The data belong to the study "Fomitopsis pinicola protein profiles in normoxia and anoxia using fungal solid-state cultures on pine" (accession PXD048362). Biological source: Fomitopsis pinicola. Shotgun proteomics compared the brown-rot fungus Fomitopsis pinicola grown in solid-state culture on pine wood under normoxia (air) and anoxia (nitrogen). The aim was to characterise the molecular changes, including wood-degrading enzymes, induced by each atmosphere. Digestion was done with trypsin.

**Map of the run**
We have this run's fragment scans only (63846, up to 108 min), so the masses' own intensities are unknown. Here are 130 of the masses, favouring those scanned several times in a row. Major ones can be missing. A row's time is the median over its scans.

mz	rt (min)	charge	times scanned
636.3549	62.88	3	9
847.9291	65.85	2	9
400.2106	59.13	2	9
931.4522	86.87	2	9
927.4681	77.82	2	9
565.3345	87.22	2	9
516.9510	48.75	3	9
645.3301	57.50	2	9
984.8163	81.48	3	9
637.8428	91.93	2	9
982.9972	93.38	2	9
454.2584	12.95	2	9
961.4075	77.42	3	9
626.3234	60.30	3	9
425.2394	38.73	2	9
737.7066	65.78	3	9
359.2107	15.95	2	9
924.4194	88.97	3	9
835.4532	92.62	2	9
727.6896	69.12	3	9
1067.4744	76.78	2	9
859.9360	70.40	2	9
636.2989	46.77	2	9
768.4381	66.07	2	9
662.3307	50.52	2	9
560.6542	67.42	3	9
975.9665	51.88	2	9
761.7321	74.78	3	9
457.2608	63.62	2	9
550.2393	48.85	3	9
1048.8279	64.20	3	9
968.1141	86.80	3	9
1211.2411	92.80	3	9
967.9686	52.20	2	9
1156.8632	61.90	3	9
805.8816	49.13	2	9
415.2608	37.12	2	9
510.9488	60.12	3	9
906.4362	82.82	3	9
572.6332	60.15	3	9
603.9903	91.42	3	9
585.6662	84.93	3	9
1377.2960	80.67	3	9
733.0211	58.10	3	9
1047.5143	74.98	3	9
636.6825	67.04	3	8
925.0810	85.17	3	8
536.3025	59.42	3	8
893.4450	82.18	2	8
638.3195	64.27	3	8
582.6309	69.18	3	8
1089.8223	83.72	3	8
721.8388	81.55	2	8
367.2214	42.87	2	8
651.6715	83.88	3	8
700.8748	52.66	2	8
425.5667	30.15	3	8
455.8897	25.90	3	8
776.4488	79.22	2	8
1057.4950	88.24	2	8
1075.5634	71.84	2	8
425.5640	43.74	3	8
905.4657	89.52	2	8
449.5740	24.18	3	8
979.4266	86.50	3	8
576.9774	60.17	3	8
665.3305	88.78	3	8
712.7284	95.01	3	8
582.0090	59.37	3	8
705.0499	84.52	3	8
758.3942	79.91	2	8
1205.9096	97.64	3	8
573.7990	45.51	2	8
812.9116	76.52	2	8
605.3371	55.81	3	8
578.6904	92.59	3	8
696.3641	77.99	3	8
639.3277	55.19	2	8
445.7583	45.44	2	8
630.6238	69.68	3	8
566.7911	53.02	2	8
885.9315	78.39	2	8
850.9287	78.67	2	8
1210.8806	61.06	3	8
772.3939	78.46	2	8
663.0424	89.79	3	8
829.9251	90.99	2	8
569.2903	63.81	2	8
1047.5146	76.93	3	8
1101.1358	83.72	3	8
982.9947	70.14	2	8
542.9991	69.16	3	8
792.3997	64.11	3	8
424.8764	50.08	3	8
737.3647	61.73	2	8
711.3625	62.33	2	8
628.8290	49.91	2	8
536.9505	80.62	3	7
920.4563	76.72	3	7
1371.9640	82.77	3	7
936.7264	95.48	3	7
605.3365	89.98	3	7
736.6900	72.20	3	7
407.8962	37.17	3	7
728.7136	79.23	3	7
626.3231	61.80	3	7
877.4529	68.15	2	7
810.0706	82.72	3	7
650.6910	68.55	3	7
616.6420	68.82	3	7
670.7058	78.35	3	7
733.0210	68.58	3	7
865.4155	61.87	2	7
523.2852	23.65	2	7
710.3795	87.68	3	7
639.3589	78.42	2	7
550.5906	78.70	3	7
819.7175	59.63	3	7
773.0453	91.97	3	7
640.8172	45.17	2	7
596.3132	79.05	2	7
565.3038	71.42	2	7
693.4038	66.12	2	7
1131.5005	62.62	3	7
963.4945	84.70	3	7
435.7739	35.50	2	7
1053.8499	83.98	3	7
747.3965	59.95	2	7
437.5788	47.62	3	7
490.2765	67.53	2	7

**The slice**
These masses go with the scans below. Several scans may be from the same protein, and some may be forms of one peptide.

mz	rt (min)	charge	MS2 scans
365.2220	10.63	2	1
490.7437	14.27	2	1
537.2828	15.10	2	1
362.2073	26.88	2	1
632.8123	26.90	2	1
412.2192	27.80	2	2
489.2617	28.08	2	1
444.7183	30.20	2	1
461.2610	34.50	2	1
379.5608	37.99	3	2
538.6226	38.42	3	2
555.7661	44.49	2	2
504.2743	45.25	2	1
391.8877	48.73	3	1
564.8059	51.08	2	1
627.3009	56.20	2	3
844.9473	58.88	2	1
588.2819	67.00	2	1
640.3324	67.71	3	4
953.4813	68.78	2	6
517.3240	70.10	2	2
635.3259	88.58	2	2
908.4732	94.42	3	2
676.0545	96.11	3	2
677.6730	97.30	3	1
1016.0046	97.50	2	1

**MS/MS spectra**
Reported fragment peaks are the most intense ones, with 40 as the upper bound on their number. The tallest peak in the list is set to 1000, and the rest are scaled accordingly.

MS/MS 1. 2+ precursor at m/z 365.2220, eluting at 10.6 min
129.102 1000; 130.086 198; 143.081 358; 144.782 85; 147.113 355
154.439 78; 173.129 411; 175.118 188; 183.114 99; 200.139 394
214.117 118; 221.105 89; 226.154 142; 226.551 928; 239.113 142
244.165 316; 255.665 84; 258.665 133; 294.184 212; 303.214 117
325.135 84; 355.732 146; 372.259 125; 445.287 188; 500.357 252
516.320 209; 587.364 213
Peak labels: 175.118 y1 +R | 303.214 y2 +K | 445.287 y4 +AA | 516.320 y5 +A | 258.665 y5++ | 587.364 y6 +A | 294.184 y6++ | 143.081 b2 +AA | 214.117 b3 +A
Proposed sequence: AAAAAAKR
How sure: 99%
From: Uncharacterized protein (FOMPIDRAFT_1056437, S8DHB9, Fomitopsis schrenkii)

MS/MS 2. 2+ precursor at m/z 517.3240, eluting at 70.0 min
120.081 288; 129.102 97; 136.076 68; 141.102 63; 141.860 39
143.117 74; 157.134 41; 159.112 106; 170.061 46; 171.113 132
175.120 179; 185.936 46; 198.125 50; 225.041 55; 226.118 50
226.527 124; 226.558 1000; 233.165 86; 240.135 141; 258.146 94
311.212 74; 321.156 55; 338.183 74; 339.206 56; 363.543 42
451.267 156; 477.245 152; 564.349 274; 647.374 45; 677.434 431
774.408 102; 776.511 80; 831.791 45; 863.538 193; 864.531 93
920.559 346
Peak labels: -
Proposed sequence: unidentified

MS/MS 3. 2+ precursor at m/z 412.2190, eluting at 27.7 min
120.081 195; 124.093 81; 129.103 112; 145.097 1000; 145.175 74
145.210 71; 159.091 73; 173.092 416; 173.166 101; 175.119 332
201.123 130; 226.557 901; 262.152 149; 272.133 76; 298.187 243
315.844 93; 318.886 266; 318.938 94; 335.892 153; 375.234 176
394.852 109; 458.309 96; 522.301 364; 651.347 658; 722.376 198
Peak labels: 175.119 y1 +R | 262.152 y2 +S | 375.234 y3 +L | 522.301 y4 +F | 651.347 y5 +E | 173.092 b2 +TA | 145.097 a2 | 201.123 internal LS | 120.081 F immonium
Proposed sequence: TAEFLSR
How sure: 99%
From: Cytochrome P450 (FOMPIDRAFT_124761, S8FJR6, Fomitopsis schrenkii)

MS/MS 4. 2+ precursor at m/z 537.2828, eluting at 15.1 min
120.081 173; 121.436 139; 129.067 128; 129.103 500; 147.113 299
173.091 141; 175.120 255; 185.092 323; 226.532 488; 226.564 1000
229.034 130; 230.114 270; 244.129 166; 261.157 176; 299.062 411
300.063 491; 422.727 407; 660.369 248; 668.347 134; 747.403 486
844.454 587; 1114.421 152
Peak labels: 147.113 y1 +K | 261.157 y2 +N | 660.369 y6 | 747.403 y7 +S | 844.454 y8 +P | 422.727 y8++ | 129.067 b2 +GA | 230.114 b3 +T | 129.103 y1-H2O | 244.129 y2-NH3
Proposed sequence: GATPSSVNVNK
How sure: 99%
From: Glucose-methanol-choline oxidoreductase N-terminal domain-containing protein (FOMPIDRAFT_1133514, S8EZC3, Fomitopsis schrenkii)

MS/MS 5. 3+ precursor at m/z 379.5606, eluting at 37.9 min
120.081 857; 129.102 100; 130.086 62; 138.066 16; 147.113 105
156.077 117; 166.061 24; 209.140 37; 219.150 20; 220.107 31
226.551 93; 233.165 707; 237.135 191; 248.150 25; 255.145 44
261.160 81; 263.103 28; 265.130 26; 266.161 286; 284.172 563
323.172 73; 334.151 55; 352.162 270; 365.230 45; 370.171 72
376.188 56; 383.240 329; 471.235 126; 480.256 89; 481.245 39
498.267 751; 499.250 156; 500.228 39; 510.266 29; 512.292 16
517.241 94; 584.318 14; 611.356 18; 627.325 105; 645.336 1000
Peak labels: 147.113 y1 +K | 512.292 y4 +VHE | 611.356 y5 +V | 129.102 y1-H2O | 130.086 y1-NH3
Proposed sequence: IADLIVVHEK
How sure: 75%
Alternative assignments: IADLIVVEHK - 10%
These differ by one swap of neighbours.
From: NAD-binding protein (FOMPIDRAFT_46859, S8DXV1, Fomitopsis schrenkii), if the peptide is right

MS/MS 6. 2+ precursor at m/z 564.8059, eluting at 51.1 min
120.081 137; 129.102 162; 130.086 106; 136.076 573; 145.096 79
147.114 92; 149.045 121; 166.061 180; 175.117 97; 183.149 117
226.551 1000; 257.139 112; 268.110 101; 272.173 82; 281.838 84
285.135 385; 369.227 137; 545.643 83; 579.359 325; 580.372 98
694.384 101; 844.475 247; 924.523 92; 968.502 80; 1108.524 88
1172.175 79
Peak labels: 175.117 y1 +R | 272.173 y2 +P | 369.227 y3 +P | 579.359 y5 +PL | 694.384 y6 +D | 136.076 Y immonium
Proposed sequence: SAYLDPLPPR
How sure: 99%
From: Glucose-methanol-choline oxidoreductase N-terminal domain-containing protein (FOMPIDRAFT_1133514, S8EZC3, Fomitopsis schrenkii)

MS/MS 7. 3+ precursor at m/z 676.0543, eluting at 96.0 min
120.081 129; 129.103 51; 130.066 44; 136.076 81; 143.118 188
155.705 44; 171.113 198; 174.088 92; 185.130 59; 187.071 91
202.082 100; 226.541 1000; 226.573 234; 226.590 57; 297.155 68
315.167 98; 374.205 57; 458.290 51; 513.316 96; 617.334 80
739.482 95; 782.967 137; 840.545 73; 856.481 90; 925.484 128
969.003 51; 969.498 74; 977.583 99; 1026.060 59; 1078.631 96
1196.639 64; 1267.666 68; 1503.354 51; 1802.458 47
Peak labels: 513.316 y4 | 739.482 y6 +LL | 840.545 y7 +T | 977.583 y8 +H | 1078.631 y9 +T | 782.967 y13++ | 202.082 b2 +NS | 315.167 b3 +I | 297.155 b3-H2O | 174.088 a2 | 120.081 F immonium | 136.076 Y immonium
Proposed sequence: NSIFPLYLTHTLLPQLR
How sure: 99%
From: NAD-binding protein (FOMPIDRAFT_46859, S8DXV1, Fomitopsis schrenkii)

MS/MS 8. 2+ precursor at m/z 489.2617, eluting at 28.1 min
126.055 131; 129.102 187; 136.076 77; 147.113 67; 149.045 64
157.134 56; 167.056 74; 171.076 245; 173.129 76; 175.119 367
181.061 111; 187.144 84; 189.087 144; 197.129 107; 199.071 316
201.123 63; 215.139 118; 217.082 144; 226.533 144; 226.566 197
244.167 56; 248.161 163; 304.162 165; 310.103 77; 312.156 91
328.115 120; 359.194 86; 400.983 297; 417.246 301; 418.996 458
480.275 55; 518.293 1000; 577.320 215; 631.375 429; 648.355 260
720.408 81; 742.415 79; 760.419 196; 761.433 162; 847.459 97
Peak labels: 147.113 y1 +K | 248.161 y2 +T | 577.320 y5 +SIE | 648.355 y6 +A | 761.433 y7 +L | 217.082 b2 +ES | 129.102 y1-H2O | 359.194 y3-H2O | 199.071 b2-H2O | 312.156 b3-H2O | 189.087 a2
Proposed sequence: ESLASIETK
How sure: 99%
From: Cytochrome P450 (FOMPIDRAFT_124761, S8FJR6, Fomitopsis schrenkii)
Another precursor seems to contribute: ESEITLER, charge 2, m/z 488.75; its peaks: 175.119 y1 | 304.162 y2 | 417.246 y3 | 518.293 y4 | 631.375 y5 | 760.419 y6 | 847.459 y7

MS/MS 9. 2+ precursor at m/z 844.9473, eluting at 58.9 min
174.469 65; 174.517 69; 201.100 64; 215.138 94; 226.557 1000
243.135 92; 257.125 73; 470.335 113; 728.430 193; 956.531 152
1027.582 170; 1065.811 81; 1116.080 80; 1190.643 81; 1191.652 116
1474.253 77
Peak labels: 470.335 y4 | 728.430 y8 | 956.531 y10 +DI | 1027.582 y11 +A | 1190.643 y12 +Y | 243.135 b2 +IE | 215.138 a2 | 1191.652 y12 13C
Proposed sequence: IEQQYADIGGGSPILK
How sure: 90%
From: Ferrochelatase (FOMPIDRAFT_81168, S8DP44, Fomitopsis schrenkii)

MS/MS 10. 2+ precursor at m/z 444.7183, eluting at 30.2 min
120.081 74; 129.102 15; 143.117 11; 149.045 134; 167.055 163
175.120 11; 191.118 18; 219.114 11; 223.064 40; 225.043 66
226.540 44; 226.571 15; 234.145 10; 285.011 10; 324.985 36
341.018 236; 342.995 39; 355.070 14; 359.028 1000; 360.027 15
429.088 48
Peak labels: 234.145 y2 +SK | 219.114 b2 +FA | 129.102 y1-H2O | 191.118 a2 | 120.081 F immonium
Proposed sequence: FAMYAASK
How sure: 90%
From: NAD-binding protein (FOMPIDRAFT_46859, S8DXV1, Fomitopsis schrenkii)

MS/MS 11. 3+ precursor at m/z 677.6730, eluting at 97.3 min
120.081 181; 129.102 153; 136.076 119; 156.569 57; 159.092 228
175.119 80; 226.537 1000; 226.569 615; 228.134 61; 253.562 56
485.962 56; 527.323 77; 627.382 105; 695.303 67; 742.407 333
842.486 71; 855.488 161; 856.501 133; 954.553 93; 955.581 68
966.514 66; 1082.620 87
Peak labels: 175.119 y1 +R | 627.382 y5 | 742.407 y6 +D | 855.488 y7 +I | 954.553 y8 +V | 1082.620 y9 +Q | 120.081 F immonium
Proposed sequence: DGVSEGEFQQVIDLELPR
How sure: 90%
From: Argonaute-like protein (FOMPIDRAFT_1023402, S8ECS4, Fomitopsis schrenkii)

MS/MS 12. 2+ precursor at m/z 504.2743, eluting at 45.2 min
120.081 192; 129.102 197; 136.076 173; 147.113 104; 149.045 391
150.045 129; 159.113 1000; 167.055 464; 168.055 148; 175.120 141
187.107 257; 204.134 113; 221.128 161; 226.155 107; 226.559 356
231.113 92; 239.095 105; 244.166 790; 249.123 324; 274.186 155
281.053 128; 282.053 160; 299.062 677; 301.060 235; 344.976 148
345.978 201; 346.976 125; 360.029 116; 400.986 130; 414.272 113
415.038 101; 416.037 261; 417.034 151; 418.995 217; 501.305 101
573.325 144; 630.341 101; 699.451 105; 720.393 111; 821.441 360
Peak labels: 147.113 y1 +K | 244.166 y2 +P | 573.325 y5 +LTD | 720.393 y6 +F | 821.441 y7 +T | 187.107 b2 +SV | 129.102 y1-H2O | 226.155 y2-H2O | 159.113 a2 | 120.081 F immonium
Proposed sequence: SVTFLTDPK
How sure: 99%
From: Argonaute-like protein (FOMPIDRAFT_1023402, S8ECS4, Fomitopsis schrenkii)

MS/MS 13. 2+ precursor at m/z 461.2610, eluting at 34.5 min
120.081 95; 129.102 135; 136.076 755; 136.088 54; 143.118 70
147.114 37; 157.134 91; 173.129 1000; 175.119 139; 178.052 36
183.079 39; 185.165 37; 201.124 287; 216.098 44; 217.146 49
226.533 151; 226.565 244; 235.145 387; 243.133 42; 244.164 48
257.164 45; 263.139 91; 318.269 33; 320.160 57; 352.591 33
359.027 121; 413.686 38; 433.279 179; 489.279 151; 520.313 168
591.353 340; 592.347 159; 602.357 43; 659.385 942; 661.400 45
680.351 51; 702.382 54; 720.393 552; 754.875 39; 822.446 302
Peak labels: 175.119 y1 +R | 489.279 y4 +TNV | 602.357 y5 +L | 659.385 y6 +G | 822.446 y7 +Y | 263.139 b2 +VY | 320.160 b3 +G | 257.164 y2-NH3 | 235.145 a2 | 216.098 internal TN | 136.076 Y immonium
Proposed sequence: VYGLTNVR
How sure: 99%
From: Glucose-methanol-choline oxidoreductase N-terminal domain-containing protein (FOMPIDRAFT_1133514, S8EZC3, Fomitopsis schrenkii)

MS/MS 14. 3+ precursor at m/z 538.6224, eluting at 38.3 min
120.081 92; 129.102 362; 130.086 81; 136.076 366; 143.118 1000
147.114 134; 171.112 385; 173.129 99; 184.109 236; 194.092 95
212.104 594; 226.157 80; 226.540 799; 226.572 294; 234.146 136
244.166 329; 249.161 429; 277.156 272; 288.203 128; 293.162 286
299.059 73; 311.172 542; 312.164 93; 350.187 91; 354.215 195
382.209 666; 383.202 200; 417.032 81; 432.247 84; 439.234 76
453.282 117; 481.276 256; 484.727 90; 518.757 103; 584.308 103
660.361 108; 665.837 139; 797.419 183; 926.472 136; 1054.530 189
Peak labels: 147.114 y1 +K | 244.166 y2 +P | 432.247 y4 +ST | 660.361 y6 +VE | 797.419 y7 +H | 926.472 y8 +E | 1054.530 y9 +Q | 584.308 y10++ +I | 665.837 y11++ +Y | 171.112 b2 +AV | 129.102 y1-H2O | 130.086 y1-NH3 | 226.157 y2-H2O | 518.757 y9-H2O++ | 143.118 a2 | 136.076 Y immonium
Proposed sequence: AVLYIQEHVESTPK
How sure: 99%
From: Terpene cyclase/mutase family member (DAEQUDRAFT_744537, A0A165RG94, Daedalea quercina)

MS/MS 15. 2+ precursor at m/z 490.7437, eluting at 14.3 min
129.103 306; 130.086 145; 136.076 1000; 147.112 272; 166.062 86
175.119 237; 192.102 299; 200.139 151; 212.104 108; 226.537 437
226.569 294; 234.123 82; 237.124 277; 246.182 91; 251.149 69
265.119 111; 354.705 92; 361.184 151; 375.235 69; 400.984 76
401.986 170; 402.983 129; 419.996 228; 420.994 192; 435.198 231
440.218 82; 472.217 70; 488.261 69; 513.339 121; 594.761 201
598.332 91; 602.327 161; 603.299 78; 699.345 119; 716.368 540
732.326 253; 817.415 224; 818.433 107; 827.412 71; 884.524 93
Peak labels: 175.119 y1 +R | 361.184 y3 +GE | 602.327 y5 +IQ | 716.368 y6 +N | 817.415 y7 +T | 265.119 b2 +YT | 472.217 y4-NH3 | 699.345 y6-NH3 | 237.124 a2 | 136.076 Y immonium
Proposed sequence: YTNIQGER
How sure: 99%
From: Ferrochelatase (FOMPIDRAFT_81168, S8DP44, Fomitopsis schrenkii)

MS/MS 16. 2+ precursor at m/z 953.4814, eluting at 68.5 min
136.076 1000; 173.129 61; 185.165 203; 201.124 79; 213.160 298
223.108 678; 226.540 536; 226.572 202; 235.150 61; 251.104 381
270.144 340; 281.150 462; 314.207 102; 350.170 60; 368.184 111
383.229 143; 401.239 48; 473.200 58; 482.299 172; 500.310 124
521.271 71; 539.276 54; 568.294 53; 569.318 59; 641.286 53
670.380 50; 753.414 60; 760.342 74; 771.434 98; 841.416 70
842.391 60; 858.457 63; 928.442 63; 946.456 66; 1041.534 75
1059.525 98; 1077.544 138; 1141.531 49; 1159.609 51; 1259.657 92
Peak labels: -
Proposed sequence: no reliable match

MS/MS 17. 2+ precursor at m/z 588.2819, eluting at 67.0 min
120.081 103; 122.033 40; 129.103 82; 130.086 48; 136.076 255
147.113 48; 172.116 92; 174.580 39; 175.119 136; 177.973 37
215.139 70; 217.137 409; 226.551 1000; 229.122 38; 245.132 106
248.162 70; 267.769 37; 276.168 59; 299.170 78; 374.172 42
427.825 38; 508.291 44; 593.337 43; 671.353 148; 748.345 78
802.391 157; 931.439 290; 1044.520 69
Peak labels: 175.119 y1 +R | 508.291 y4 +IGY | 671.353 y5 +Y | 802.391 y6 +M | 931.439 y7 +E | 1044.520 y8 +L | 245.132 b2 +ML | 374.172 b3 +E | 217.137 a2 | 136.076 Y immonium
Proposed sequence: MLEMYIGYR
How sure: 99%
From: Argonaute-like protein (FOMPIDRAFT_1023402, S8ECS4, Fomitopsis schrenkii)

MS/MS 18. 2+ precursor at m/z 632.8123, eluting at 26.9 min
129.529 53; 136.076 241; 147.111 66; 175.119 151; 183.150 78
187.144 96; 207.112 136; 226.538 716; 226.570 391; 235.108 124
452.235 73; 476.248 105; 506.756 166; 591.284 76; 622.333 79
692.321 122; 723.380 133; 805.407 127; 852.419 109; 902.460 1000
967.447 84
Peak labels: 175.119 y1 +R | 476.248 y4 +ETA | 692.321 y6 +TD | 805.407 y7 +L | 902.460 y8 +P | 235.108 b2 +YA | 506.756 y9-H2O++ | 207.112 a2 | 136.076 Y immonium
Proposed sequence: YAQPLTDETAR
How sure: 99%
From: Ferrochelatase (FOMPIDRAFT_81168, S8DP44, Fomitopsis schrenkii)

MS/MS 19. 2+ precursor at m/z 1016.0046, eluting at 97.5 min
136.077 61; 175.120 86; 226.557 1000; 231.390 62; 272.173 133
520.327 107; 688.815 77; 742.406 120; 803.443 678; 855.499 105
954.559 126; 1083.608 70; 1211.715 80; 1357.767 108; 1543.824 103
Same neutral mass as scan 11, at another charge and at about the same time. Shared peaks include scan 11's y1, y6, y7 and y8.
Peak labels: 175.120 y1 +R | 272.173 y2 +P | 742.406 y6 | 855.499 y7 +I | 954.559 y8 +V | 1357.767 y11 +FQQ | 1543.824 y13 +GE
Proposed sequence: DGVSEGEFQQVIDLELPR
How sure: 90%
From: Argonaute-like protein (FOMPIDRAFT_1023402, S8ECS4, Fomitopsis schrenkii)

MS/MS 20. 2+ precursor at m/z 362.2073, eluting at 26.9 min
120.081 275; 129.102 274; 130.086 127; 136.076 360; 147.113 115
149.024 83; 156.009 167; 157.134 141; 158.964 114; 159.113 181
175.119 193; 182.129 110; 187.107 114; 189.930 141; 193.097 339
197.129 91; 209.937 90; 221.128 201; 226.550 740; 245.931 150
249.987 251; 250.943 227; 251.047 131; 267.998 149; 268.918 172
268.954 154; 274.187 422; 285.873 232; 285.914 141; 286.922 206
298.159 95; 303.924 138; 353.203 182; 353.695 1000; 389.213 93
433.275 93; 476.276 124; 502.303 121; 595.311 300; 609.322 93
Peak labels: -
Proposed sequence: none found

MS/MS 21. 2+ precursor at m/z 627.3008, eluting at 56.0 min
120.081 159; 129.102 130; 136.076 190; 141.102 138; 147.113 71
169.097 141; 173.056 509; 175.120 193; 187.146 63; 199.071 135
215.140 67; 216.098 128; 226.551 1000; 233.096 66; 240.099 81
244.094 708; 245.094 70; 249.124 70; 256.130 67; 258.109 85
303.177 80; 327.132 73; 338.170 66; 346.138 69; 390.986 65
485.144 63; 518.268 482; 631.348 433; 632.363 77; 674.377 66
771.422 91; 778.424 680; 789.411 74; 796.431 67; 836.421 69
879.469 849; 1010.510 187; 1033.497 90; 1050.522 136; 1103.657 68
Peak labels: -
Proposed sequence: unknown

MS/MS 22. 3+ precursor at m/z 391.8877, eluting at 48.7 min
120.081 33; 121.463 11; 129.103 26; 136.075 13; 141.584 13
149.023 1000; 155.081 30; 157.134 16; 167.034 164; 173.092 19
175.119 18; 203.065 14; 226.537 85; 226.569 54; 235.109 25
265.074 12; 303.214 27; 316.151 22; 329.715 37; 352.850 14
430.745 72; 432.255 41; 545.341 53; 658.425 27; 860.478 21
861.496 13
Peak labels: 175.119 y1 +R | 303.214 y2 +K | 432.255 y3 +E | 545.341 y4 +L | 658.425 y5 +L | 329.715 y5++ | 860.478 y7 +SD | 430.745 y7++ | 173.092 a2
Proposed sequence: EAISDLLEKR
How sure: 99%
From: Cytochrome P450 (FOMPIDRAFT_124761, S8FJR6, Fomitopsis schrenkii)

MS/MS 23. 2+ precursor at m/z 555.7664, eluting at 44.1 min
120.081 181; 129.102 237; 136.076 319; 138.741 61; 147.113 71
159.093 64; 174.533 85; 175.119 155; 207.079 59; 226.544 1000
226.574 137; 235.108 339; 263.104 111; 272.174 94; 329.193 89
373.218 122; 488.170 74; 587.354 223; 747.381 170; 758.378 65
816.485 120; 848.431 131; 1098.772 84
Peak labels: 175.119 y1 +R | 272.174 y2 +P | 373.218 y3 +T | 587.354 y5 +TI | 747.381 y6 +C(cam) | 848.431 y7 +T | 263.104 b2 +DF | 235.108 a2 | 120.081 F immonium
Proposed sequence: DFTC(cam)TITPR
How sure: 99%
From: Cytochrome P450 (FOMPIDRAFT_124761, S8FJR6, Fomitopsis schrenkii)

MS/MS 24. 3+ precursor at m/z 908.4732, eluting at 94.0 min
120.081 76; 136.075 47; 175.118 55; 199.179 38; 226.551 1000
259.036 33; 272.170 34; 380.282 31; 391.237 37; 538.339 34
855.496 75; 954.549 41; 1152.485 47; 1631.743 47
Compared with scan 11, this peptide measures about 692.40 Da heavier. The peaks in common include scan 11's y1, y7 and y8.
Peak labels: 175.118 y1 +R | 272.170 y2 +P | 855.496 y7 | 954.549 y8 +V | 199.179 a2 | 120.081 F immonium | 136.075 Y immonium
Proposed sequence: IIFYRDGVSEGEFQQVIDLELPR
How sure: 60%
From: Argonaute-like protein (FOMPIDRAFT_1023402, S8ECS4, Fomitopsis schrenkii), if the peptide is right

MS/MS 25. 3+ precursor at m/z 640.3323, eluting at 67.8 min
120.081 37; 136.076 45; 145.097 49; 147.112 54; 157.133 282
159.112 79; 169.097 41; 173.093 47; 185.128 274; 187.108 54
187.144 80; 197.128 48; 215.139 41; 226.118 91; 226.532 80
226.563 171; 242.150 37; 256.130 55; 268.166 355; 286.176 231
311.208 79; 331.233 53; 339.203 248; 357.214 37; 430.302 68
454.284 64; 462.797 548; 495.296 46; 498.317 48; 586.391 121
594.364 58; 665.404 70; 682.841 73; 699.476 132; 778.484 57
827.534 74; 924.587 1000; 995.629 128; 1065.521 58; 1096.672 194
Peak labels: 682.841 y11++ | 187.108 b2 +SV | 169.097 b2-H2O | 256.130 b3-H2O | 159.112 a2 | 136.076 Y immonium
Proposed sequence: SVSIPAPVYYAHIVC(cam)SR
How sure: 60%
From: Argonaute-like protein (FOMPIDRAFT_1023402, S8ECS4, Fomitopsis schrenkii), if the peptide is right
Another precursor seems to contribute: ALTAPQLGVVALK, charge 2, m/z 640.90; its peaks: 147.112 y1 | 185.128 b2 | 286.176 b3 | 331.233 y3 | 357.214 b4 | 430.302 y4 | 586.391 y6 | 699.476 y7 | 827.534 y8 | 924.587 y9 | 995.629 y10 | 1096.672 y11

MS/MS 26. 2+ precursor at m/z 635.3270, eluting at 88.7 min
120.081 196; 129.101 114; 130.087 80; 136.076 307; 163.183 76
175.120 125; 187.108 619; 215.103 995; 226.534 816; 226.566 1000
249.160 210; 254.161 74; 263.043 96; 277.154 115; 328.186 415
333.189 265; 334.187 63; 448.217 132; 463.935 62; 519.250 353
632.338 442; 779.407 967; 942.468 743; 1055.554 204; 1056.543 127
Peak labels: 175.120 y1 +R | 333.189 y3 +AS | 448.217 y4 +D | 519.250 y5 +A | 632.338 y6 +L | 779.407 y7 +F | 942.468 y8 +Y | 1055.554 y9 +L | 215.103 b2 +DV | 328.186 b3 +L | 187.108 a2 | 249.160 internal LY-CO | 277.154 internal LY | 120.081 F immonium | 136.076 Y immonium
Proposed sequence: DVLYFLADASR
How sure: 99%
From: NAD-binding protein (FOMPIDRAFT_46859, S8DXV1, Fomitopsis schrenkii)

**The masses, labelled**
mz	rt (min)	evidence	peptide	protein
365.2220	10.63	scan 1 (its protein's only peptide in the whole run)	AAAAAAKR	Uncharacterized protein (S8DHB9) (rests on one peptide)
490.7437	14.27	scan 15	YTNIQGER	Ferrochelatase (S8DP44)
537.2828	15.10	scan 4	GATPSSVNVNK	Glucose-methanol-choline oxidoreductase N-terminal domain-containing protein (S8EZC3)
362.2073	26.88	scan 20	unassigned	-
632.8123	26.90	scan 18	YAQPLTDETAR	Ferrochelatase (S8DP44)
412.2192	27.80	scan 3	TAEFLSR	Cytochrome P450 (S8FJR6)
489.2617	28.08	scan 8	ESLASIETK	Cytochrome P450 (S8FJR6)
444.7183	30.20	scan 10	FAMYAASK	NAD-binding protein (S8DXV1)
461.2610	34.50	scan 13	VYGLTNVR	Glucose-methanol-choline oxidoreductase N-terminal domain-containing protein (S8EZC3)
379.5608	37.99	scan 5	IADLIVVHEK (uncertain)	NAD-binding protein (S8DXV1), if the peptide is right
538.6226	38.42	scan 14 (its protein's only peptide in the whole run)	AVLYIQEHVESTPK	Terpene cyclase/mutase family member (A0A165RG94) (rests on one peptide)
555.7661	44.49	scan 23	DFTC(cam)TITPR	Cytochrome P450 (S8FJR6)
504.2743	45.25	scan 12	SVTFLTDPK	Argonaute-like protein (S8ECS4)
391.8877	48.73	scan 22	EAISDLLEKR	Cytochrome P450 (S8FJR6)
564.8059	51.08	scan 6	SAYLDPLPPR	Glucose-methanol-choline oxidoreductase N-terminal domain-containing protein (S8EZC3)
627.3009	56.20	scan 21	unassigned	-
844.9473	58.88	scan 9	IEQQYADIGGGSPILK	Ferrochelatase (S8DP44)
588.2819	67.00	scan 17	MLEMYIGYR	Argonaute-like protein (S8ECS4)
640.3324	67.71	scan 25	SVSIPAPVYYAHIVC(cam)SR (uncertain)	Argonaute-like protein (S8ECS4), if the peptide is right
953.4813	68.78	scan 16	unassigned	-
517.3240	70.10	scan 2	unassigned	-
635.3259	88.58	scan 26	DVLYFLADASR	NAD-binding protein (S8DXV1)
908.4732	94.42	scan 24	IIFYRDGVSEGEFQQVIDLELPR (uncertain)	Argonaute-like protein (S8ECS4), if the peptide is right
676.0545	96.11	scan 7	NSIFPLYLTHTLLPQLR	NAD-binding protein (S8DXV1)
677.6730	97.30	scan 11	DGVSEGEFQQVIDLELPR	Argonaute-like protein (S8ECS4)
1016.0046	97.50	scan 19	DGVSEGEFQQVIDLELPR	Argonaute-like protein (S8ECS4)

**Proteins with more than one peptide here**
- Scans 3, 8, 22 and 23: 4 peptides of Cytochrome P450 (FOMPIDRAFT_124761, S8FJR6, Fomitopsis schrenkii). These scans cover residues 74-83, 142-148, 233-241 and 478-486 of its 489 residues.
- Scans 4, 6 and 13: 3 peptides of Glucose-methanol-choline oxidoreductase N-terminal domain-containing protein (FOMPIDRAFT_1133514, S8EZC3, Fomitopsis schrenkii). These scans cover residues 262-271, 306-316 and 590-597 of its 690 residues.
- Scans 7, 10 and 26: 3 peptides of NAD-binding protein (FOMPIDRAFT_46859, S8DXV1, Fomitopsis schrenkii). These scans cover residues 98-108, 157-173 and 198-205 of its 312 residues. Scan 5 may belong here too.
- Scans 9, 15 and 18: 3 peptides of Ferrochelatase (FOMPIDRAFT_81168, S8DP44, Fomitopsis schrenkii). These scans cover residues 47-70 and 93-103 of its 353 residues.
- Scans 11, 12, 17 and 19: 3 peptides of Argonaute-like protein (FOMPIDRAFT_1023402, S8ECS4, Fomitopsis schrenkii). These scans cover residues 632-640, 701-709 and 728-745 of its 916 residues. Scans 24 and 25 may belong here too.